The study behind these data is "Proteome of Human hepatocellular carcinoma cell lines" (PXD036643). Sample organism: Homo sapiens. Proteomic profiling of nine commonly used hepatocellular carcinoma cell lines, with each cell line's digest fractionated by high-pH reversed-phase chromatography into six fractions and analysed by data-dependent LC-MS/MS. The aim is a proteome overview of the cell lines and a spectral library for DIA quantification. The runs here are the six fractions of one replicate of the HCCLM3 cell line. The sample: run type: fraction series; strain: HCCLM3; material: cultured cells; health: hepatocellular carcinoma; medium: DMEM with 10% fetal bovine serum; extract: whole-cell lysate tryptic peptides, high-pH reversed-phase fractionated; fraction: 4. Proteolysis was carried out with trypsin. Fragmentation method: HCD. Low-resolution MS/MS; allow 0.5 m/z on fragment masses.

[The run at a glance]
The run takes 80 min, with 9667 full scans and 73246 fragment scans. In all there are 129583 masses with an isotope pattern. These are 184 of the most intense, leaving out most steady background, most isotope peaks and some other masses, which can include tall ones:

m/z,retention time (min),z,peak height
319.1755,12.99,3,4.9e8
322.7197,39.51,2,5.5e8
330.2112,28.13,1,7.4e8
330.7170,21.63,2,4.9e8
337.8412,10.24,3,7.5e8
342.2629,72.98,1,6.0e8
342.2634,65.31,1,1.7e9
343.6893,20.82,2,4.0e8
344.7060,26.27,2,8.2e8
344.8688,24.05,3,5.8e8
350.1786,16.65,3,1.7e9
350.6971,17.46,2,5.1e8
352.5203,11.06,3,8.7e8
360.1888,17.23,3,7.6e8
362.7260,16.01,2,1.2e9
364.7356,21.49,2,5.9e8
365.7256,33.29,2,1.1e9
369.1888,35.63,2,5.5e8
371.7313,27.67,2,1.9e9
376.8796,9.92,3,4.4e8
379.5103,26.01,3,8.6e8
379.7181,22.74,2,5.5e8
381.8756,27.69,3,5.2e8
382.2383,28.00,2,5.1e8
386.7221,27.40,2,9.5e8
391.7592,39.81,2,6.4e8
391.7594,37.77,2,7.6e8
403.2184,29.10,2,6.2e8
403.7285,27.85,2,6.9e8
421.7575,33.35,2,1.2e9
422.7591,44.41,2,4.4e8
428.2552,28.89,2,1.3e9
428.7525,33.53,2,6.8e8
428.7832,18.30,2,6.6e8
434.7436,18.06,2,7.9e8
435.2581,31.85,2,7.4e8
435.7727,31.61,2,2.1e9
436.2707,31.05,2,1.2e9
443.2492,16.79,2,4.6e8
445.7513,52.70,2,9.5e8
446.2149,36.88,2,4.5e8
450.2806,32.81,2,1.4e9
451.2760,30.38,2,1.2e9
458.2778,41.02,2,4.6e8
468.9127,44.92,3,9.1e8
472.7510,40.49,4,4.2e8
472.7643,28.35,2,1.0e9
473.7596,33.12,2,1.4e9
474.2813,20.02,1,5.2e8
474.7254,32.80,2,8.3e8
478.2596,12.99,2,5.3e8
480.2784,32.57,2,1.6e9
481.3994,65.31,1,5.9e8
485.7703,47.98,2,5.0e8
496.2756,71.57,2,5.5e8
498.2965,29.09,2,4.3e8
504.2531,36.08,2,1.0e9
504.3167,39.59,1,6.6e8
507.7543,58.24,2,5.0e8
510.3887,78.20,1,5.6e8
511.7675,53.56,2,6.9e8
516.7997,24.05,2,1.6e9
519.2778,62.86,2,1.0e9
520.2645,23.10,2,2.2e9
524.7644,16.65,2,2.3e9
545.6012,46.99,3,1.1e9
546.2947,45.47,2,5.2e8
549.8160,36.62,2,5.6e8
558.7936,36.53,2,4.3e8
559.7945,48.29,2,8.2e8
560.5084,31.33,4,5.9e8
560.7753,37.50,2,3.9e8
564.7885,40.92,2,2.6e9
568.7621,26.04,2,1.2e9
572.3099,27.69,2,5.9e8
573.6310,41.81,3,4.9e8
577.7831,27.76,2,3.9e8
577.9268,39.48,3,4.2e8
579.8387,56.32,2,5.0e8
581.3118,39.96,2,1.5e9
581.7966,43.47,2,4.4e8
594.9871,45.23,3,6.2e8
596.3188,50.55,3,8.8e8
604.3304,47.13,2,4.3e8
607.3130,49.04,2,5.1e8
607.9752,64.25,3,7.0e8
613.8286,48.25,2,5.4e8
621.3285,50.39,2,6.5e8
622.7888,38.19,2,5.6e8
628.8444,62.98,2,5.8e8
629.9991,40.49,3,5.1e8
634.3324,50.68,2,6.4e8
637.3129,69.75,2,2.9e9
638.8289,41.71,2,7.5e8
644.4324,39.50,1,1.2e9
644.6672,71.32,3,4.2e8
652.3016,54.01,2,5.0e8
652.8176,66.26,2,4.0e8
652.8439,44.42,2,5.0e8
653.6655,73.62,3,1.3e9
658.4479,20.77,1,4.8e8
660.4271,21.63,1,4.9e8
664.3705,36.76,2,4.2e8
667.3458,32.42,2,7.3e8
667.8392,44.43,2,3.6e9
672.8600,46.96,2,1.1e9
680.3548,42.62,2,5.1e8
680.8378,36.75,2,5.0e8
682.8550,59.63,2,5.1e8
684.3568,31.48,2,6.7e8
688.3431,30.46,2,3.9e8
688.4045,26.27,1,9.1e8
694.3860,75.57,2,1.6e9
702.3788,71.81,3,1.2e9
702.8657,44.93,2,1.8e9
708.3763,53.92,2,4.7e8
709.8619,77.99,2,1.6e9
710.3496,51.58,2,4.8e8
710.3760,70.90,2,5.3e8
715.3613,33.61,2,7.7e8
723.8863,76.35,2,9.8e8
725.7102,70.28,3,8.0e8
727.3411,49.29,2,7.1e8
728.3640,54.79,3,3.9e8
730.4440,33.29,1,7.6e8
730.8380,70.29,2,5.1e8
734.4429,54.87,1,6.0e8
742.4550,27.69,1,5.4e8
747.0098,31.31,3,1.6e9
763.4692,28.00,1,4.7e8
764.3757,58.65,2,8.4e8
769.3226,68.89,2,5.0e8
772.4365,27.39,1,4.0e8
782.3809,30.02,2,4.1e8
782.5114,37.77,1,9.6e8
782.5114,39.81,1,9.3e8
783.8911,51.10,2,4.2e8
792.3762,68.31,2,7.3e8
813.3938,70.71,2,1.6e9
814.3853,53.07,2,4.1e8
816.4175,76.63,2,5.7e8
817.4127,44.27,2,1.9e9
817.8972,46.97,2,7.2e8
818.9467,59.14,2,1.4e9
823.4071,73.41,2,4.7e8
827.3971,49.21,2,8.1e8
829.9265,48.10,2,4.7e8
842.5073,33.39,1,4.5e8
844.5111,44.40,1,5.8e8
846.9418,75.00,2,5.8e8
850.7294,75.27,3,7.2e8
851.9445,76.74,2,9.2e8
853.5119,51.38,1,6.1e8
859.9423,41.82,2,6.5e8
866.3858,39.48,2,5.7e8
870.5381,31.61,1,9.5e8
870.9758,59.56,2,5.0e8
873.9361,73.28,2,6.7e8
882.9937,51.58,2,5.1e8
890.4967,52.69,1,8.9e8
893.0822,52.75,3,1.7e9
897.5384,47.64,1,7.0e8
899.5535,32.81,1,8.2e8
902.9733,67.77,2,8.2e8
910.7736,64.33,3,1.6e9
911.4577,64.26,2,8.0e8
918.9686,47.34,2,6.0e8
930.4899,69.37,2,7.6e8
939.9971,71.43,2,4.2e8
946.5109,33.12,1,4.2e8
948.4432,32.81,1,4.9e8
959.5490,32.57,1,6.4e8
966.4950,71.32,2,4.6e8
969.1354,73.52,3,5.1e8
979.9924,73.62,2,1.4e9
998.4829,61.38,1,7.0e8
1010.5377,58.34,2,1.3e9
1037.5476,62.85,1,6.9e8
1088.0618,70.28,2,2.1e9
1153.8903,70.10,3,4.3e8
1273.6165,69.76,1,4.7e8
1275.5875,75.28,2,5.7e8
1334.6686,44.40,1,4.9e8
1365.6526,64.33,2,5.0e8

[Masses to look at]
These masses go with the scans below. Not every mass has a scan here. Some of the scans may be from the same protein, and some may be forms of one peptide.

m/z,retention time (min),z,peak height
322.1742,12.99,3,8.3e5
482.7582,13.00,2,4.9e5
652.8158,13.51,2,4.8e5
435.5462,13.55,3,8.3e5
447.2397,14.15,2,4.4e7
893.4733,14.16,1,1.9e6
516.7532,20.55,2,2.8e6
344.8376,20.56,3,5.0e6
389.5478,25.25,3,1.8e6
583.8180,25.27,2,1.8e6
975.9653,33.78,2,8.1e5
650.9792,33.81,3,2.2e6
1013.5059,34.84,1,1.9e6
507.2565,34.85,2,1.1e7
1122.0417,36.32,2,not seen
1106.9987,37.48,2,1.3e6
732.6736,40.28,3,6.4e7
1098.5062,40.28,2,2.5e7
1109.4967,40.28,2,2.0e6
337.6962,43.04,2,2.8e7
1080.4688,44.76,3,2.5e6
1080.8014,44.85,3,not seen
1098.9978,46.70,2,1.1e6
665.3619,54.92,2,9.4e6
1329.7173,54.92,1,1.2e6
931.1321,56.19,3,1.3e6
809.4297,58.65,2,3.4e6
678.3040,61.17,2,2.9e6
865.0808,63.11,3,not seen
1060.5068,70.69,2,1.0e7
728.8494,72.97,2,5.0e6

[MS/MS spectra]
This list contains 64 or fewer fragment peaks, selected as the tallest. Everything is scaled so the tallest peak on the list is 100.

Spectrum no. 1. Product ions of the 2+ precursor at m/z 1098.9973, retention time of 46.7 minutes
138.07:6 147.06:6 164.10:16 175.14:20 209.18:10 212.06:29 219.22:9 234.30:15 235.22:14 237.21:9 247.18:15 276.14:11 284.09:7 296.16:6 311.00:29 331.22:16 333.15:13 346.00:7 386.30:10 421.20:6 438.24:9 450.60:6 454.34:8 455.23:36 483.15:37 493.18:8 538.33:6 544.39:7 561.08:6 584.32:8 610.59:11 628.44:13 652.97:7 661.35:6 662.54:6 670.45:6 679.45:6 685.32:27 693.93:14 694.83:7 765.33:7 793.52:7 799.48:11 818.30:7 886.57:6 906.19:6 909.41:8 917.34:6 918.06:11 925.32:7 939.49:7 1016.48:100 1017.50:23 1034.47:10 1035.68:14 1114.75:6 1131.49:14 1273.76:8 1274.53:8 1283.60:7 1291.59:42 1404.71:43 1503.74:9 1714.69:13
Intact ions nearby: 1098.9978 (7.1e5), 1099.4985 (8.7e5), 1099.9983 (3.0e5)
Call: N[Deamidated]MVHPNVIC[Carbamidomethyl]DGC[Carbamidomethyl]NGPVVGTR, high
Protein: Sequestosome-1 (SQSTM1, Q13501)
Explained peaks:
ion	m/z
y10	1016.48
y13	1404.71
y12	1291.59
b4	483.15
a4	455.23
y7	685.32
y10 isotope	1017.50
y1	175.14
b2	247.18
y13-H2O^2+ or b6	693.93
y11	1131.49
y6	628.44
y16	1714.69
y3	333.15
y8	799.48
y2	276.14
a2	219.22
y14	1503.74
b3	346.00
b7	793.52
a7	765.33
b8	906.19

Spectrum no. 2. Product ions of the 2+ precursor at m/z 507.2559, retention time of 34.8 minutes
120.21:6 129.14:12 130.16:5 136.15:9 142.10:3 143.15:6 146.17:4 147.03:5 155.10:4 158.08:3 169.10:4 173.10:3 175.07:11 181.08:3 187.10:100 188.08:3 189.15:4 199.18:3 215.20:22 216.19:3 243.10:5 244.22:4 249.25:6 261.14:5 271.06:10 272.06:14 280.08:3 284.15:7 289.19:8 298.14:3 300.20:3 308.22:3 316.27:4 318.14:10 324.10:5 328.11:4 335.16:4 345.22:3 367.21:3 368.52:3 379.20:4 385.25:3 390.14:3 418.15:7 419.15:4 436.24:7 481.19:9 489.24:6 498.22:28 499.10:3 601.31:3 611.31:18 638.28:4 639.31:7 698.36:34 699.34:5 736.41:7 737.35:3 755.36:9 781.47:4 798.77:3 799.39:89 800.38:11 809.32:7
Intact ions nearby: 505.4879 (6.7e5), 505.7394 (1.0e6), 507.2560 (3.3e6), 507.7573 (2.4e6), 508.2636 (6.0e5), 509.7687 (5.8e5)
Call: TLTSIYC[Carbamidomethyl]R, very high
Protein: Protein PML (PML, P29590)
Explained peaks:
ion	m/z
a2	187.10
y6	799.39
y5	698.36
b2	215.20
y4	611.31
y1	175.07
y6 isotope	800.38
y2-NH3	318.14
Imm-Y	136.15
y3-NH3	481.19
y5 isotope	699.34
y2	335.16
b3	316.27
y6-H2O	781.47
y1-NH3	158.08
b4-H2O	385.25
b3-H2O	298.14

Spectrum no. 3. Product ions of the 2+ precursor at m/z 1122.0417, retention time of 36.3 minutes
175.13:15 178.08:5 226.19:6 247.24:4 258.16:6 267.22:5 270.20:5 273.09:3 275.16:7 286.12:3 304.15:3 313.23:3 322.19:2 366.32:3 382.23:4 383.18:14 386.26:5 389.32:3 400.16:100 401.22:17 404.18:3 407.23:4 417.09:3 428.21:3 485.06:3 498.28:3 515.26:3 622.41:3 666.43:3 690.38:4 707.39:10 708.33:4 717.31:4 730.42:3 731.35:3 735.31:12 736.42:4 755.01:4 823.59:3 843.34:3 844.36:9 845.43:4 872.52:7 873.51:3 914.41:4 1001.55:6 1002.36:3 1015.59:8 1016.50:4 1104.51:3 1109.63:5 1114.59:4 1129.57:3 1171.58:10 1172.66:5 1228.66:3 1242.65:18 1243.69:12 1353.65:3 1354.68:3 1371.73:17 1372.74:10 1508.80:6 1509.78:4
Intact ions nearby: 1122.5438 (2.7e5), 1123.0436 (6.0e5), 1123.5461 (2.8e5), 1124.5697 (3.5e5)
Call: LSSFYHHEAGVTALSQDPQR, very high
Protein: Ankyrin repeat and LEM domain-containing protein 2 (ANKLE2, Q86XL3)
Explained peaks:
ion	m/z
y3	400.16
y12	1242.65
y3 isotope	401.22
y13	1371.73
y1	175.13
y3-NH3	383.18
b6	735.31
y12 isotope	1243.69
y13 isotope	1372.74
a6	707.39
y11	1171.58
a7	844.36
y9	1015.59
b7	872.52
b8	1001.55
y14	1508.80
y11 isotope	1172.66
b3-H2O	270.20
y3-H2O	382.23
b6 isotope	736.42
a4	407.23
y9 isotope	1016.50
y10	1114.59
y8	914.41
y14^2+	755.01
b6-H2O	717.31
y14 isotope	1509.78
y6	730.42
b10	1129.57
b8 isotope	1002.36
y2-NH3	286.12
y13-NH3	1354.68
y4-NH3	498.28
y13-H2O	1353.65
b11	1228.66
y7	843.34
b7 isotope	873.51
y4	515.26
y15^2+	823.59

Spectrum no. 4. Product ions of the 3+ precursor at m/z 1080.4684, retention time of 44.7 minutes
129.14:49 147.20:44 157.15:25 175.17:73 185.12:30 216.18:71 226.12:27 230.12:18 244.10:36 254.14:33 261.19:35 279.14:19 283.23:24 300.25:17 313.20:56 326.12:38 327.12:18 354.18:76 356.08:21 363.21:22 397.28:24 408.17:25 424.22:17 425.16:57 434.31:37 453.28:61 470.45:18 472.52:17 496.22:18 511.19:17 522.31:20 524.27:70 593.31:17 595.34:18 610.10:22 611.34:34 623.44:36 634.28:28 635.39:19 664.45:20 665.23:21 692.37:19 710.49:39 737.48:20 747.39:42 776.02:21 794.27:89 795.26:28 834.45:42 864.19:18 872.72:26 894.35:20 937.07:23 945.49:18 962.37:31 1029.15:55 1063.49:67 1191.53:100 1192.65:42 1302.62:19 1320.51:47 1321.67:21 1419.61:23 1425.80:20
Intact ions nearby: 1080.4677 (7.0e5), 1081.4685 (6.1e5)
Call: SSSQPSSC[Carbamidomethyl]C[Carbamidomethyl]SDPSKPGGNVEGATQSLAEQMR, high
Protein: Sequestosome-1 (SQSTM1, Q13501)
Explained peaks:
ion	m/z
y11	1191.53
y1	175.17
y9	1063.49
y20^2+	1029.15
y12	1320.51
a2	147.20
y7	834.45
y11 isotope	1192.65
y6	747.39
y13^2+	710.49
y3	434.31
b3-H2O or b5^2+	244.10
y8	962.37
y5	634.28
y1-H2O or b2-H2O	157.15
y18^2+	937.07
y13	1419.61
y12 isotope	1321.67
y27^2+	1425.80
y12-H2O	1302.62
y8-NH3	945.49

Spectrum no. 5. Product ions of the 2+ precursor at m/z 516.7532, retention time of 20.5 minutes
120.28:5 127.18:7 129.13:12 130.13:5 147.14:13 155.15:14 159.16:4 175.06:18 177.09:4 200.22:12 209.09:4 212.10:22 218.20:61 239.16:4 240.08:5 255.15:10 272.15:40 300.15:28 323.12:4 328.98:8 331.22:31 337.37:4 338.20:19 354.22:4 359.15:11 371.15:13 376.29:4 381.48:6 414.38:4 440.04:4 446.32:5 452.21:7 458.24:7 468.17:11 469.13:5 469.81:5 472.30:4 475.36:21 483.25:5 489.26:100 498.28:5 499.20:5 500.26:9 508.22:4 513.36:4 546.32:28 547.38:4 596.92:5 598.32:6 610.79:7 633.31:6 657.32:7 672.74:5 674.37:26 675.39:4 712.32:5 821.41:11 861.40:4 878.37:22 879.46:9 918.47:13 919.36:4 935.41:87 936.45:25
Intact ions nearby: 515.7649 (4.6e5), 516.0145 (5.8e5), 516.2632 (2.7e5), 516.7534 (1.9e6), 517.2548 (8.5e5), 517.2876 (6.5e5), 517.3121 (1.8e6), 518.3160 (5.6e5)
Call: PGGFQAHYR, very high
Protein: Sequestosome-1 (SQSTM1, Q13501)
Explained peaks:
ion	m/z
y8	935.41
a4	331.22
y4	546.32
y5	674.37
y8 isotope	936.45
b3	212.10
y7	878.37
y3	475.36
y2	338.20
y1	175.06
b2	155.15
y8-NH3	918.47
y8^2+	468.17
y6	821.41
b4	359.15
y7 isotope	879.46
y3-NH3	458.24
a2	127.18
y5-NH3	657.32
y5 isotope	675.39
y4 isotope	547.38
y8-NH3 isotope	919.36
y7-NH3	861.40

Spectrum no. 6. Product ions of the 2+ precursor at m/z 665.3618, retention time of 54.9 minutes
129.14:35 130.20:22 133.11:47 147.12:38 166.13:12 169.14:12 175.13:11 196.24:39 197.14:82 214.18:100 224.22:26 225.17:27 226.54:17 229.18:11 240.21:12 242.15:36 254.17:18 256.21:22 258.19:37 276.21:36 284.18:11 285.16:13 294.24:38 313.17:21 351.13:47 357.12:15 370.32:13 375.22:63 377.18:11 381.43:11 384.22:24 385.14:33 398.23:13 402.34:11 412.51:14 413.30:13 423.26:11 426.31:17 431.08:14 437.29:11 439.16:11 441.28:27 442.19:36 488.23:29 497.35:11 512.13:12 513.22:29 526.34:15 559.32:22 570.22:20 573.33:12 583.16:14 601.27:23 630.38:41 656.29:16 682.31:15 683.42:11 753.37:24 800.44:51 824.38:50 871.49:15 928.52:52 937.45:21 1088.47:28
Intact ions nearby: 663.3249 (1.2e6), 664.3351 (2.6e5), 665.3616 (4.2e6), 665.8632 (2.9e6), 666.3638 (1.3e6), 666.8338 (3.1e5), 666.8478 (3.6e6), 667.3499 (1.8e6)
Call: QLC[Carbamidomethyl]GAGLAAIVEK, very high
Protein: Hexokinase HKDC1 (HKDC1, Q2TB90)
Explained peaks:
ion	m/z
a2	214.18
y3	375.22
y10	928.52
y8	800.44
b9-H2O	824.38
y6	630.38
y1	147.12
b4-NH3	442.19
b2	242.15
y2	276.21
y1-H2O	129.14
b3-NH3	385.14
y4	488.23
b5-NH3	513.22
y11	1088.47
b4-H2O	441.28
b2-NH3	225.17
b2-H2O	224.22
b8-H2O	753.37
b3-H2O	384.22
y5	559.32
b10-H2O	937.45
b6-NH3	570.22
precursor-H2O^2+	656.29
y9	871.49
b7-H2O	682.31
b5-H2O	512.13

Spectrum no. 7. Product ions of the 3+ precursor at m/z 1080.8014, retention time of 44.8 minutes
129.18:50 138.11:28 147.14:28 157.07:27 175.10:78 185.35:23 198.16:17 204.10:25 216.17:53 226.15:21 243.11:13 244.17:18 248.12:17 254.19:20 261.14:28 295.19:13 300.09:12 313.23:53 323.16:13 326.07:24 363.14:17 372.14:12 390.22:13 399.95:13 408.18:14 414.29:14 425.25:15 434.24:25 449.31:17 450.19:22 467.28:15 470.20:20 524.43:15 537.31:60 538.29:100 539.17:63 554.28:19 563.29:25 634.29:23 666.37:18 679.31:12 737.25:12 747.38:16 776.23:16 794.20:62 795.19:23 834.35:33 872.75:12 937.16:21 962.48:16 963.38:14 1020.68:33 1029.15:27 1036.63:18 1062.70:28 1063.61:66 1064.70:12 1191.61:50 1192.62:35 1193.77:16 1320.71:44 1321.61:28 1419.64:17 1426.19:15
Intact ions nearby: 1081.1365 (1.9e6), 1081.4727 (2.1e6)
Call: SSSQPSSC[Carbamidomethyl]C[Carbamidomethyl]SDPSKPGGNVEGATQSLAEQMR at M+1, high
Protein: Sequestosome-1 (SQSTM1, Q13501)
Explained peaks:
ion	m/z
y1 or b2	175.10
y9	1063.61
y11	1191.61
y12	1320.71
y11 isotope	1192.62
y7	834.35
a2	147.14
y12 isotope	1321.61
b2-H2O or y1-H2O	157.07
y20^2+	1029.15
y3	434.24
y4	563.29
y5	634.29
y18^2+	937.16
b5-NH3	470.20
b3-H2O or b5^2+	244.17
y13	1419.64
y8	962.48
y6	747.38
b4	390.22
y9 isotope	1064.70
b4-H2O	372.14

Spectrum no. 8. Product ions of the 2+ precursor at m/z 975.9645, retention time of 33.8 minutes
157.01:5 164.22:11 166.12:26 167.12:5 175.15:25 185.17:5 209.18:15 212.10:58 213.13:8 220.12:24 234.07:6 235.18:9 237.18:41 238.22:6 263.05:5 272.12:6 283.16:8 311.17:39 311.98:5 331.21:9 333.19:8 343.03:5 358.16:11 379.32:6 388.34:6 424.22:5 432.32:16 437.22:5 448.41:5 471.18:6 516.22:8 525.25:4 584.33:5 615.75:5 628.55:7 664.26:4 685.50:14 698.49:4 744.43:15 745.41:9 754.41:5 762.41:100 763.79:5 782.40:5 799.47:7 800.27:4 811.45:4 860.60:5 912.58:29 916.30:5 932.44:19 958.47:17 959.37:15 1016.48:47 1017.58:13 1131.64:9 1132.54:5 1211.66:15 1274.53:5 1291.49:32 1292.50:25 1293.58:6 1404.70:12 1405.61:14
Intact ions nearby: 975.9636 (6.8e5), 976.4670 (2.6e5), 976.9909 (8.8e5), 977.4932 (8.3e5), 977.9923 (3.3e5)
Against scan 1, this peptide measures about 246.07 Da lighter. Recurring here: scan 1's y3, y6, y7, y8, y10, y11, y12 and y13. Moved by the same mass: scan 1's b4 to 237.18 (b2 here).
Call: VHPNVIC[Carbamidomethyl]DGC[Carbamidomethyl]NGPVVGTR, very high
Protein: Sequestosome-1 (SQSTM1, Q13501)
Explained peaks:
ion	m/z
y10	1016.48
b2	237.18
y12	1291.49
y1	175.15
y12 isotope	1292.50
b2-NH3	220.12
y4	432.32
a2	209.18
y7	685.50
y10 isotope	1017.58
y13	1404.70
y11	1131.64
y3	333.19
y8	799.47
y6	628.55
y11 isotope	1132.54
y12-NH3	1274.53
y8-NH3	782.40
b4	448.41

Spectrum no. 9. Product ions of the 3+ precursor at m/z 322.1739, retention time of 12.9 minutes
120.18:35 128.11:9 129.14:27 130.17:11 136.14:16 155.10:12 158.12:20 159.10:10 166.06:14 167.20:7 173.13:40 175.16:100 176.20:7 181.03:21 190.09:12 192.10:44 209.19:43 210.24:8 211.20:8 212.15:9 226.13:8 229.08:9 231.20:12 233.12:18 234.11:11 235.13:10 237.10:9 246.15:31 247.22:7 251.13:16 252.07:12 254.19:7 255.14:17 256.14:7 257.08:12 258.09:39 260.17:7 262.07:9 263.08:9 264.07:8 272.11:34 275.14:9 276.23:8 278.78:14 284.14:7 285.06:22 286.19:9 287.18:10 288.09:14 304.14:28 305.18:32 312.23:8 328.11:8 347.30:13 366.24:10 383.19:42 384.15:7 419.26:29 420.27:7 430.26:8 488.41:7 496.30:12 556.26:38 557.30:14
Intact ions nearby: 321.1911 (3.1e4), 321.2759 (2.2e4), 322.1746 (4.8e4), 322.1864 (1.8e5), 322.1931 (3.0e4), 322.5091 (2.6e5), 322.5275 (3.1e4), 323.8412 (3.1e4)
Call: TVAHHFPR, very high
Protein: Chondroitin sulfate glucuronyltransferase (CHPF2, Q9P2E5)
Explained peaks:
ion	m/z
y1	175.16
y6^2+	383.19
a2	173.13
y4	556.26
Imm-F	120.18
y2 or b3	272.11
y3	419.26
y4^2+	278.78
y4 isotope	557.30
y5^2+ or b6^2+	347.30
y3 isotope	420.27

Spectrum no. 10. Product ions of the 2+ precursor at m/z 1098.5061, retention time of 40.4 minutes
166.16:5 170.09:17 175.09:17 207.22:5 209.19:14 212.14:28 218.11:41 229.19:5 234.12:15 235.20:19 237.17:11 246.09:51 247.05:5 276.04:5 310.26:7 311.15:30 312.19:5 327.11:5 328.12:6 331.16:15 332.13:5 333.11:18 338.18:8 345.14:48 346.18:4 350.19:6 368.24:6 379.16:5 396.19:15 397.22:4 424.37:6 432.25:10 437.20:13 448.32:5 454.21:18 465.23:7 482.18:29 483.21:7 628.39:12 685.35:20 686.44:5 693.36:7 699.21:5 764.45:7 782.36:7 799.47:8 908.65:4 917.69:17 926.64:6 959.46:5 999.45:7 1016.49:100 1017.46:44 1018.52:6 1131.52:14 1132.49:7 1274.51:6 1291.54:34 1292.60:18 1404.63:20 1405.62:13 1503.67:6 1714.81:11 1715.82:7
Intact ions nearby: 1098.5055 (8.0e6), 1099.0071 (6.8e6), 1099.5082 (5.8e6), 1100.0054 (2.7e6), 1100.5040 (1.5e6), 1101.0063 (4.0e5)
Compared with scan 1, the neutral mass is about 0.98 Da lighter. Recurring here: that scan's y7, y8, y10, y11, y12, y13, y14 and y16.
Call: NMVHPNVIC[Carbamidomethyl]DGC[Carbamidomethyl]NGPVVGTR, very high
Protein: Sequestosome-1 (SQSTM1, Q13501)
Explained peaks:
ion	m/z
y10	1016.49
b2	246.09
b3	345.14
y10 isotope	1017.46
a2	218.11
y12	1291.54
b4	482.18
y13	1404.63
y7	685.35
a4	454.21
y12 isotope	1292.60
y3	333.11
y1	175.09
y17-H2O^2+	917.69
y11	1131.52
y13 isotope	1405.62
y6	628.39
y16	1714.81
y4	432.25
y8	799.47
a7	764.45
y11 isotope	1132.49
y10-NH3	999.45
y16 isotope	1715.82
b4-NH3	465.23
b4 isotope	483.21
y8-NH3	782.36
b6	693.36
y12-NH3	1274.51
b3-NH3	328.12
y17^2+	926.64
y14	1503.67
b2-NH3	229.19
y2	276.04
b3-H2O	327.11
y9	959.46
y7 isotope	686.44

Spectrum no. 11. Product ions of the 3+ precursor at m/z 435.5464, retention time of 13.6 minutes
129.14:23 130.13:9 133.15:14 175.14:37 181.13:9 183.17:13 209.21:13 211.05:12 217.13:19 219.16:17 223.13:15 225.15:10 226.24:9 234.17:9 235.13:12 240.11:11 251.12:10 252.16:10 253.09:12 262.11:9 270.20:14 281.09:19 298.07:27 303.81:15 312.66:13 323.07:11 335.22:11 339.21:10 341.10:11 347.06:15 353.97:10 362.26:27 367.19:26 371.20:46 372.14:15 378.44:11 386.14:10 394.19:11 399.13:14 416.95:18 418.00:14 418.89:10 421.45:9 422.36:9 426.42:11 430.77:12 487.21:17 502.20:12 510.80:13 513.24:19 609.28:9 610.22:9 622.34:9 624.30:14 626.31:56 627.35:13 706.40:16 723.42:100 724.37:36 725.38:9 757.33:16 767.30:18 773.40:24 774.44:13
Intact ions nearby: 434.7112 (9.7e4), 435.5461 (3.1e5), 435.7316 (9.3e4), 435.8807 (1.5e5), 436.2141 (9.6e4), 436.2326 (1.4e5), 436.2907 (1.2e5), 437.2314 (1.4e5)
Call: NGLC[Carbamidomethyl]HPLNHSR, very high
Protein: Ankyrin repeat and LEM domain-containing protein 2 (ANKLE2, Q86XL3)
Explained peaks:
ion	m/z
y6	723.42
y5	626.31
y1	175.14
y6 isotope	724.37
y6^2+	362.26
y4	513.24
y3	399.13
y5 isotope	627.35
y8^2+	510.80
y7^2+	430.77
y2	262.11

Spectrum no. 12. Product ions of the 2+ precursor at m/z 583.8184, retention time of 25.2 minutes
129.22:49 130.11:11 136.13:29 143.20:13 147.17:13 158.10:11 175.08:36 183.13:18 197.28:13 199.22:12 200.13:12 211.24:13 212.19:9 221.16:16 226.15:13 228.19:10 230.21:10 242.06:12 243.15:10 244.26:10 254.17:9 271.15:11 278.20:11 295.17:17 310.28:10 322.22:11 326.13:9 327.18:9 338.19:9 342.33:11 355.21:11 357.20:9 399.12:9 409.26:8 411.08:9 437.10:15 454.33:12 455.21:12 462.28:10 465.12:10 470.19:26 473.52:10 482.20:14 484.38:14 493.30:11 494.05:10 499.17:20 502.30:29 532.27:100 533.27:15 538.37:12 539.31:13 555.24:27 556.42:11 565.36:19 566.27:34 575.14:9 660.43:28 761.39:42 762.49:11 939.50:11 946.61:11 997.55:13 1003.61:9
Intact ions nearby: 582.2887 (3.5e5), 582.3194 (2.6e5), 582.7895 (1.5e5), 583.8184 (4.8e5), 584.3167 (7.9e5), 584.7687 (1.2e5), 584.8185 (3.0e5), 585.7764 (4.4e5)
Call: YGGQTKPIFR, very high
Protein: Large ribosomal subunit protein eL42 (RPL36A, P83881) (or a close relative)
Explained peaks:
ion	m/z
y4	532.27
y6	761.39
y1	175.08
y9^2+	502.30
y5	660.43
b2	221.16
y4 isotope	533.27
y8	946.61
y1-NH3	158.10
b3	278.20
y6 isotope	762.49
y2	322.22
y9	1003.61

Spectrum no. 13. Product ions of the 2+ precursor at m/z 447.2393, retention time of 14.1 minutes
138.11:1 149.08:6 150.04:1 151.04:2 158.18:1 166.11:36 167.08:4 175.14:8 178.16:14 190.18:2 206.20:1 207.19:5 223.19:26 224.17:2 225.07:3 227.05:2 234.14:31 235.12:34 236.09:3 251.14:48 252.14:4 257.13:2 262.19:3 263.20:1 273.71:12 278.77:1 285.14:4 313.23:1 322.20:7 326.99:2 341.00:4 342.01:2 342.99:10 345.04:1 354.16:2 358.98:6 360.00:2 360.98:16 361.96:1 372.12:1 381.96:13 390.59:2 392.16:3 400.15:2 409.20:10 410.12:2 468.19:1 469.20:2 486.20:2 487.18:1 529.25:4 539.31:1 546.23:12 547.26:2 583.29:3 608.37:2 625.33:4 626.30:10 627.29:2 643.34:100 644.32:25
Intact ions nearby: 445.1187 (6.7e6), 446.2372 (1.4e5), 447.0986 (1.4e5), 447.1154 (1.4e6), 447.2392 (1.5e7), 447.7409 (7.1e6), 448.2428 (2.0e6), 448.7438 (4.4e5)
Call: LHPHFSR, high
Protein: Hexokinase HKDC1 (HKDC1, Q2TB90) (or a close relative)
Explained peaks:
ion	m/z
y5	643.34
b2	251.14
a2	223.19
y5 isotope	644.32
y4^2+	273.71
y4	546.23
y3	409.20
y5-NH3	626.30
y1	175.14
y5^2+	322.20
y5-H2O	625.33
y4-NH3	529.25
y3-NH3	392.16
y2	262.19
y4 isotope	547.26
y5-NH3 isotope	627.29
y3 isotope	410.12

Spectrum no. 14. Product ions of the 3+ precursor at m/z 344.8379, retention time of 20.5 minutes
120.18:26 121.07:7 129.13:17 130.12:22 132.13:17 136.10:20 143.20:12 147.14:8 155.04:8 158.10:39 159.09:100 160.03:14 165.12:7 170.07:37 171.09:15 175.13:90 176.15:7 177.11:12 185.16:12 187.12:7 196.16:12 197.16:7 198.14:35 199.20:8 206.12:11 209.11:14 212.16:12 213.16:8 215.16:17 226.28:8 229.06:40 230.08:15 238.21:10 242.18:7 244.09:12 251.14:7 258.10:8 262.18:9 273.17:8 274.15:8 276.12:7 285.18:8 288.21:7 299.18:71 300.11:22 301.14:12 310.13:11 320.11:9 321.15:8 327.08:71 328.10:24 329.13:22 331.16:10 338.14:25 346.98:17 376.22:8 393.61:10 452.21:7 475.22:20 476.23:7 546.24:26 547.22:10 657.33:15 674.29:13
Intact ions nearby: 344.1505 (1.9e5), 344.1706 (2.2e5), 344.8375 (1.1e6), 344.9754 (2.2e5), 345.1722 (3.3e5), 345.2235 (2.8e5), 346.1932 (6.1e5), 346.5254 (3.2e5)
The same neutral mass as scan 5, in a different charge state and at about the same time. Shared peaks include that scan's b2, b3, y1, y2, y3, y4 and y5.
Call: PGGFQAHYR, very high
Protein: Sequestosome-1 (SQSTM1, Q13501)
Explained peaks:
ion	m/z
y1	175.13
Imm-F	120.18
y4	546.24
y2	338.14
y3	475.22
Imm-Y	136.10
y5	674.29
b3	212.16
b5^2+	244.09
y4 isotope	547.22
y2-H2O	320.11
b2	155.04
y3 isotope	476.23

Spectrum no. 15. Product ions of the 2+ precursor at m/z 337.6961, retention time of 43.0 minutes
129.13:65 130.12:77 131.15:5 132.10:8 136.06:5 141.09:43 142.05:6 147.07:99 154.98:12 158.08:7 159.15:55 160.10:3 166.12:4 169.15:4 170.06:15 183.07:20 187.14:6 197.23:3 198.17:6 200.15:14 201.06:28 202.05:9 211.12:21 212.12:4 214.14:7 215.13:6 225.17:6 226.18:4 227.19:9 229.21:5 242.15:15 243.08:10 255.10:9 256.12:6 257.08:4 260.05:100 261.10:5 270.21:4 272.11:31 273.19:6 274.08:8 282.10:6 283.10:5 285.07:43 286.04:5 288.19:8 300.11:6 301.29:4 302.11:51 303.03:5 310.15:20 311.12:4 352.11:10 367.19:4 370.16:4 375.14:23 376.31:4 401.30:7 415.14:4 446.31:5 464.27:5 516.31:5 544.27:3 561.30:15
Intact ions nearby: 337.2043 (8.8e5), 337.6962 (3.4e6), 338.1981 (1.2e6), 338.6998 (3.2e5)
Call: no peptide assigned

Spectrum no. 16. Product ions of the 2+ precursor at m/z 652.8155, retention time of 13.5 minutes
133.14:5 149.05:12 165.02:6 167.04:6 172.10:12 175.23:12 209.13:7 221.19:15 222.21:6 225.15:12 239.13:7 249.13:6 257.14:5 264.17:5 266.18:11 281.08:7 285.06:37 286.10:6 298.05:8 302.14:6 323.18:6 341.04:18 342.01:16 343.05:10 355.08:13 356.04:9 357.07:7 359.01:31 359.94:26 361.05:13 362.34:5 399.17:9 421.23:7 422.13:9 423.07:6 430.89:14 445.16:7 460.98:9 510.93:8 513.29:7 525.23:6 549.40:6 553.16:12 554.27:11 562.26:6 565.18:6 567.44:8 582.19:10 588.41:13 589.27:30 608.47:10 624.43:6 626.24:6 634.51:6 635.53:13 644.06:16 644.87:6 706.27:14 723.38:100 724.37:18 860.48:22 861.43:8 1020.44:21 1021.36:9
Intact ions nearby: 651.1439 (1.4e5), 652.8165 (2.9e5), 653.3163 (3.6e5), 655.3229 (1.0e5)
Same neutral mass as scan 11, at another charge and at about the same time. Recurring here: that scan's y1, y3, y4, y6, y6^2+, y7^2+ and y8^2+.
Call: NGLC[Carbamidomethyl]HPLNHSR, very high
Protein: Ankyrin repeat and LEM domain-containing protein 2 (ANKLE2, Q86XL3)
Explained peaks:
ion	m/z
y6	723.38
b3	285.06
y7	860.48
y8	1020.44
y6 isotope	724.37
precursor-H2O^2+	644.06
y7^2+	430.89
y1	175.23
b2	172.10
b5	582.19
y8 isotope	1021.36
y3	399.17
y8^2+	510.93
y7 isotope	861.43
y9^2+	567.44
b4	445.16
y4	513.29
b5-NH3	565.18
a3	257.14
y6^2+	362.34

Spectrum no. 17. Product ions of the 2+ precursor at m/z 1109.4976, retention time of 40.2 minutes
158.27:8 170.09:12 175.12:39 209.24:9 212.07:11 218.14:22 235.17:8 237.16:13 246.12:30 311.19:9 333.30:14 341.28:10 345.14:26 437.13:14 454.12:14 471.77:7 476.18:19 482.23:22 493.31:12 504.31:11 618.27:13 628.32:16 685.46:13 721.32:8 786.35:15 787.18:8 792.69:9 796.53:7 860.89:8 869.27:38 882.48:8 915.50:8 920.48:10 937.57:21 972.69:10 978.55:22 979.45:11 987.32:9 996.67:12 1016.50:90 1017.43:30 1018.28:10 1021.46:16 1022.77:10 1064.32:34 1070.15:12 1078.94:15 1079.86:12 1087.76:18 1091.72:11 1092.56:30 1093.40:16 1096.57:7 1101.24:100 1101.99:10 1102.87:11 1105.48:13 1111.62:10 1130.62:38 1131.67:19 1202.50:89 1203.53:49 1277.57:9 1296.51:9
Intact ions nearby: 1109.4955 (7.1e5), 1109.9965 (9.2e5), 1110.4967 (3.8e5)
Call: unassigned

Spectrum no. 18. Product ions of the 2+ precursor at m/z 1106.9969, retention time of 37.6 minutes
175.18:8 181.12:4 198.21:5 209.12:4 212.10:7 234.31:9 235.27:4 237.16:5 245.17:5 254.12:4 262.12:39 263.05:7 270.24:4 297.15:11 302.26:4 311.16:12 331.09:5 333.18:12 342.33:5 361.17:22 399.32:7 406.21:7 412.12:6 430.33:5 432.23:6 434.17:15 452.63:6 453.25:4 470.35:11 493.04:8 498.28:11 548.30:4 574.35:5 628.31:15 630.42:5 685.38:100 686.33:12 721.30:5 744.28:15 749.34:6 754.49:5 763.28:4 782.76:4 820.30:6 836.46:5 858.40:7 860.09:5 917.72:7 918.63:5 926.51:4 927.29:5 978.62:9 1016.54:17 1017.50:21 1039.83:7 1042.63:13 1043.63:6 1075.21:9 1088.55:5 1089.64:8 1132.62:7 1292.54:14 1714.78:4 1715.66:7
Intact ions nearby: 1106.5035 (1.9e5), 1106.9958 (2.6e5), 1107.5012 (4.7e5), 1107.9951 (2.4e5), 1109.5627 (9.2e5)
Compared with scan 1, the neutral mass is about 16.00 Da heavier. The peaks in common include that scan's y1, y6 and y7.
Call: NM[Oxidation]VHPNVIC[Carbamidomethyl]DGC[Carbamidomethyl]N[Deamidated]GPVVGTR, high
Protein: Sequestosome-1 (SQSTM1, Q13501)
Explained peaks:
ion	m/z
y7	685.38
b2	262.12
b3	361.17
y10	1017.50
y6	628.31
y12	1292.54
y7 isotope	686.33
y3 or a3	333.18
a4	470.35
b4	498.28
y1	175.18
y16	1715.66
y11	1132.62
y16^2+	858.40
y4	432.23
b2-NH3	245.17

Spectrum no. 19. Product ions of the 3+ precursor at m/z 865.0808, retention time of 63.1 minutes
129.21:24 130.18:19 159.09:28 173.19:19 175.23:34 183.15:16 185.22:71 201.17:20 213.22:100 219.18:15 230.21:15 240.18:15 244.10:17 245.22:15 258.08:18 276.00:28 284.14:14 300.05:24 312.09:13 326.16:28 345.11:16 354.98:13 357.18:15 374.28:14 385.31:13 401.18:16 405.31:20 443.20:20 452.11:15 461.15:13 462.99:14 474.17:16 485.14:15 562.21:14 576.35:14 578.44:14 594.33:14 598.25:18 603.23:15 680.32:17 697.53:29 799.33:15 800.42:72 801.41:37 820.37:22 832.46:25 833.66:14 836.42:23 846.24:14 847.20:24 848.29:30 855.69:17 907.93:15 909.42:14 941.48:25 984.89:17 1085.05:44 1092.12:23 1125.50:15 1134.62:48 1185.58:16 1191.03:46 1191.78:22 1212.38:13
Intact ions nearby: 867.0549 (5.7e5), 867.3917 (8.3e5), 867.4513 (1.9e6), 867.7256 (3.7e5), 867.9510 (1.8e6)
Call: IVLVAEQRPDASEEDSFQWMSR, high
Protein: Disco-interacting protein 2 homolog A (DIP2A, Q14689)
Explained peaks:
ion	m/z
b2	213.22
a2	185.22
y19^2+	1134.62
y20^2+	1191.03
y18^2+	1085.05
y1	175.23
Imm-W	159.09
b3	326.16
y7	941.48
y6-H2O	836.42
b19-H2O^2+	1092.12
y2-H2O	244.10
y16^2+	984.89
y9	1185.58
b8	909.42
y4-NH3	562.21

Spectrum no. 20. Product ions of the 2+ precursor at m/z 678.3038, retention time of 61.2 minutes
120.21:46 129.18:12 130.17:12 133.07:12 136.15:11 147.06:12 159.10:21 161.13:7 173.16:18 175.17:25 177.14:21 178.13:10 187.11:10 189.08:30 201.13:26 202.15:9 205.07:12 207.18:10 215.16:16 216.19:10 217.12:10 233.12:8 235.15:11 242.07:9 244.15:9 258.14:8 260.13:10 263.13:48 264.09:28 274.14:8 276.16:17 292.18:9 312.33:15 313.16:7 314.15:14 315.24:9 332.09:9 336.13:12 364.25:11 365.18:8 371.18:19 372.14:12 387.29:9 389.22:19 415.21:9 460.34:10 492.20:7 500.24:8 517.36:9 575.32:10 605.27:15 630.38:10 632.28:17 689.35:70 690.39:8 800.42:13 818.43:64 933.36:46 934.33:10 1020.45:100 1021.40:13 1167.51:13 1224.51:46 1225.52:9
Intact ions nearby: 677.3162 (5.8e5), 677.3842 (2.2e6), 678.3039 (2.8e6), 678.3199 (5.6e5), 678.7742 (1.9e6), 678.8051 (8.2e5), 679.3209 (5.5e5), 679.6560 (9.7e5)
Call: MGFSDEGGWLTR, very high
Protein: Sequestosome-1 (SQSTM1, Q13501)
Explained peaks:
ion	m/z
y9	1020.45
y6	689.35
y7	818.43
Imm-F	120.21
y8	933.36
y11	1224.51
b2	189.08
y1	175.17
Imm-W	159.10
y3	389.22
y3-H2O	371.18
y2	276.16
y5	632.28
y7-H2O	800.42
y9 isotope	1021.40
y10	1167.51
b3	336.13
y4	575.32
y8 isotope	934.33
y11 isotope	1225.52
y6 isotope	690.39
y2-H2O	258.14
a2	161.13

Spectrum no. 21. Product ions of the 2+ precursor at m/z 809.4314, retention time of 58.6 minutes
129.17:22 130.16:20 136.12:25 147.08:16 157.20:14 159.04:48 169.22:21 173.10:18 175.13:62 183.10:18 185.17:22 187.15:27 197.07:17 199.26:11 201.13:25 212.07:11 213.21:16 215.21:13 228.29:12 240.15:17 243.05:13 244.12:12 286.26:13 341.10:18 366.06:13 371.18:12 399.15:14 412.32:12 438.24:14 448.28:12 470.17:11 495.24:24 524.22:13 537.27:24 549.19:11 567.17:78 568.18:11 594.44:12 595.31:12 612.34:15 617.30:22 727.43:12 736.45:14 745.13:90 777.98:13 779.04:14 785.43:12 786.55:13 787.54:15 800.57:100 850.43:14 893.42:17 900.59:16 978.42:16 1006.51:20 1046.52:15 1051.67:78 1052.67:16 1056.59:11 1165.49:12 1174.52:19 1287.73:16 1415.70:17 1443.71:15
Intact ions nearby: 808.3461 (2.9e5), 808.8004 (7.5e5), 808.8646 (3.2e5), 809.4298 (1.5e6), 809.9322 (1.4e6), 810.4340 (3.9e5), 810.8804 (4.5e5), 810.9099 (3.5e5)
Call: EQTADGVAVIPVLQR, carrying a sodium ion in place of a proton (+21.982 Da) at an undetermined site, high
Protein: ADP-sugar pyrophosphatase (NUDT5, Q9UKK9)
Explained peaks:
ion	m/z
precursor-H2O^2+	800.57
y14^2+	745.13
y10	1051.67
b5	567.17
y1	175.13
b10	1006.51
b3-H2O	341.10
b9	893.42
b2-H2O	240.15
y10 isotope	1052.67
a13	1287.73
b14	1443.71
y5	612.34
y1-H2O	157.20
y5-NH3 or y11^2+	595.31
y8^2+	448.28
y5-H2O	594.44
b5 isotope	568.18
b5-H2O	549.19

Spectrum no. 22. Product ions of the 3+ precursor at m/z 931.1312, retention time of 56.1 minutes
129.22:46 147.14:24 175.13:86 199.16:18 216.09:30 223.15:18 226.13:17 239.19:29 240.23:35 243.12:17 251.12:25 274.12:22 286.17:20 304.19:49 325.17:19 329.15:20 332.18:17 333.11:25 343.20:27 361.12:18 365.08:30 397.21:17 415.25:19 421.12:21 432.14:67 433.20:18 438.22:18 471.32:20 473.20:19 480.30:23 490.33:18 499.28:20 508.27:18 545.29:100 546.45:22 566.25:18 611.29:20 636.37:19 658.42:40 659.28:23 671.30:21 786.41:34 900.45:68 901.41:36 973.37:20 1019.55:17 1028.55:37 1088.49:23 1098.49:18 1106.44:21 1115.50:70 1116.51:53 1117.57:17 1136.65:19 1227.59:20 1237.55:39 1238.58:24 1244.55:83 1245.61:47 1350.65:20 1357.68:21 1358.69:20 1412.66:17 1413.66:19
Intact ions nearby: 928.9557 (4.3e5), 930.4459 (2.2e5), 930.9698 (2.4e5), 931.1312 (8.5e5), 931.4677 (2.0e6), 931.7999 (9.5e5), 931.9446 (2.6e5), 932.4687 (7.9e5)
Call: SSEGFQKPSASLSQLESQNQLLQER, very high
Protein: Cingulin (CGN, Q9P2M7)
Explained peaks:
ion	m/z
y4	545.29
y1	175.13
y9	1115.50
y7	900.45
y3	432.14
y9 isotope	1116.51
y2	304.19
y5	658.42
y8	1028.55
y7 isotope	901.41
y6	786.41
b4-H2O	343.20
a4	333.11
a2	147.14
b11-H2O	1088.49
y4 isotope	546.45
y11	1357.68
b11	1106.44
y2-H2O or b3-H2O	286.17
y11 isotope	1358.69
y10-NH3	1227.59
y3-NH3	415.25
b6	636.37
y3 isotope	433.20
b4	361.12
b5	508.27
y9-NH3	1098.49
b10	1019.55

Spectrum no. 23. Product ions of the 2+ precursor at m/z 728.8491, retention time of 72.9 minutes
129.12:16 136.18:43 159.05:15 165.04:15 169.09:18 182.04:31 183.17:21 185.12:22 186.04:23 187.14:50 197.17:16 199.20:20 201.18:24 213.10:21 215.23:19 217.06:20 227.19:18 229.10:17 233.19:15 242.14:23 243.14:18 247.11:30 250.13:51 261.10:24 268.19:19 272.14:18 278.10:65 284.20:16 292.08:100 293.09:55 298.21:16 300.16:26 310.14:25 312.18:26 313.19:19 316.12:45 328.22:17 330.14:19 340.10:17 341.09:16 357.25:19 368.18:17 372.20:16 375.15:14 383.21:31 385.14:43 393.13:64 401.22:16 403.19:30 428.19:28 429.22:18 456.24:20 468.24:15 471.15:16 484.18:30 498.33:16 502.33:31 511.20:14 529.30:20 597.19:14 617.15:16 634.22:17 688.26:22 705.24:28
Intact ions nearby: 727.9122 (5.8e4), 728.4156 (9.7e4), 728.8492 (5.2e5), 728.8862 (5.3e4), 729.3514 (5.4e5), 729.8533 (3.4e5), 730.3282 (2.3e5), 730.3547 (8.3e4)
Call: NYDIGAALDTIQY, very high
Protein: Sequestosome-1 (SQSTM1, Q13501)
Explained peaks:
ion	m/z
y2-H2O	292.08
b2	278.10
b3	393.13
a2	250.13
Imm-Y	136.18
y1	182.04
b7	705.24
y2	310.14
b2-NH3	261.10
b7-NH3	688.26
b6	634.22
b3-H2O	375.15

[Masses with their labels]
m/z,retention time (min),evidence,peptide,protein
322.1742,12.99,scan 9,TVAHHFPR,CHPF2
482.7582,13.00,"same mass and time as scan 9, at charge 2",TVAHHFPR,CHPF2
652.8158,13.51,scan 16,NGLC[Carbamidomethyl]HPLNHSR,ANKLE2
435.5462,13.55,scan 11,NGLC[Carbamidomethyl]HPLNHSR,ANKLE2
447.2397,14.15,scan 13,LHPHFSR,HKDC1 (or a close relative)
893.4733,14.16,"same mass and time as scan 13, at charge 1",LHPHFSR,HKDC1 (or a close relative)
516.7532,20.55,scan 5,PGGFQAHYR,SQSTM1
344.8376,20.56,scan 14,PGGFQAHYR,SQSTM1
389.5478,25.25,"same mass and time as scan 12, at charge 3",YGGQTKPIFR,RPL36A (or a close relative)
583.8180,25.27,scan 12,YGGQTKPIFR,RPL36A (or a close relative)
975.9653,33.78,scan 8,VHPNVIC[Carbamidomethyl]DGC[Carbamidomethyl]NGPVVGTR,SQSTM1
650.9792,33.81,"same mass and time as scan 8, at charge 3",VHPNVIC[Carbamidomethyl]DGC[Carbamidomethyl]NGPVVGTR,SQSTM1
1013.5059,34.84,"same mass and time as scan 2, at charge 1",TLTSIYC[Carbamidomethyl]R,PML
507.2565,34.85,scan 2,TLTSIYC[Carbamidomethyl]R,PML
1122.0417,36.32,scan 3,LSSFYHHEAGVTALSQDPQR,ANKLE2
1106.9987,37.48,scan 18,NM[Oxidation]VHPNVIC[Carbamidomethyl]DGC[Carbamidomethyl]N[Deamidated]GPVVGTR,SQSTM1
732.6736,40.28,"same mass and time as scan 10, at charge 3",NMVHPNVIC[Carbamidomethyl]DGC[Carbamidomethyl]NGPVVGTR,SQSTM1
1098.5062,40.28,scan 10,NMVHPNVIC[Carbamidomethyl]DGC[Carbamidomethyl]NGPVVGTR,SQSTM1
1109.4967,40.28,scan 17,unknown,-
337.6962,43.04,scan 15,unknown,-
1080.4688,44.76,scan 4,SSSQPSSC[Carbamidomethyl]C[Carbamidomethyl]SDPSKPGGNVEGATQSLAEQMR,SQSTM1
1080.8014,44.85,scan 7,SSSQPSSC[Carbamidomethyl]C[Carbamidomethyl]SDPSKPGGNVEGATQSLAEQMR at M+1,SQSTM1
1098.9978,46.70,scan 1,N[Deamidated]MVHPNVIC[Carbamidomethyl]DGC[Carbamidomethyl]NGPVVGTR,SQSTM1
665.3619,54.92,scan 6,QLC[Carbamidomethyl]GAGLAAIVEK,HKDC1
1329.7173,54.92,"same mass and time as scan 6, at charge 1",QLC[Carbamidomethyl]GAGLAAIVEK,HKDC1
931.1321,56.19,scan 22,SSEGFQKPSASLSQLESQNQLLQER,CGN
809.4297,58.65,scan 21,"EQTADGVAVIPVLQR plus a sodium ion in place of a proton (+21.982 Da), site not determined",NUDT5
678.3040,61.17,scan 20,MGFSDEGGWLTR,SQSTM1
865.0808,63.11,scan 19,IVLVAEQRPDASEEDSFQWMSR,DIP2A
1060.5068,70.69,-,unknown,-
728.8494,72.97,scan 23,NYDIGAALDTIQY,SQSTM1

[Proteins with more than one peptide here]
- Scans 1, 4, 5, 7, 8, 10, 14, 18, 20 and 23: 6 peptides of Sequestosome-1 (SQSTM1, Q13501). These scans cover residues 60-68, 120-139, 282-312, 404-415 and 421-433 of its 440 residues.
- Scans 3, 11 and 16: 2 peptides of Ankyrin repeat and LEM domain-containing protein 2 (ANKLE2, Q86XL3). These scans cover residues 117-136 and 699-709 of its 938 residues.
- Scans 6 and 13: 2 peptides of Hexokinase HKDC1 (HKDC1, Q2TB90). These scans cover residues 831-843 and 866-872 of its 917 residues. 1 of the peptides could also come from a close relative.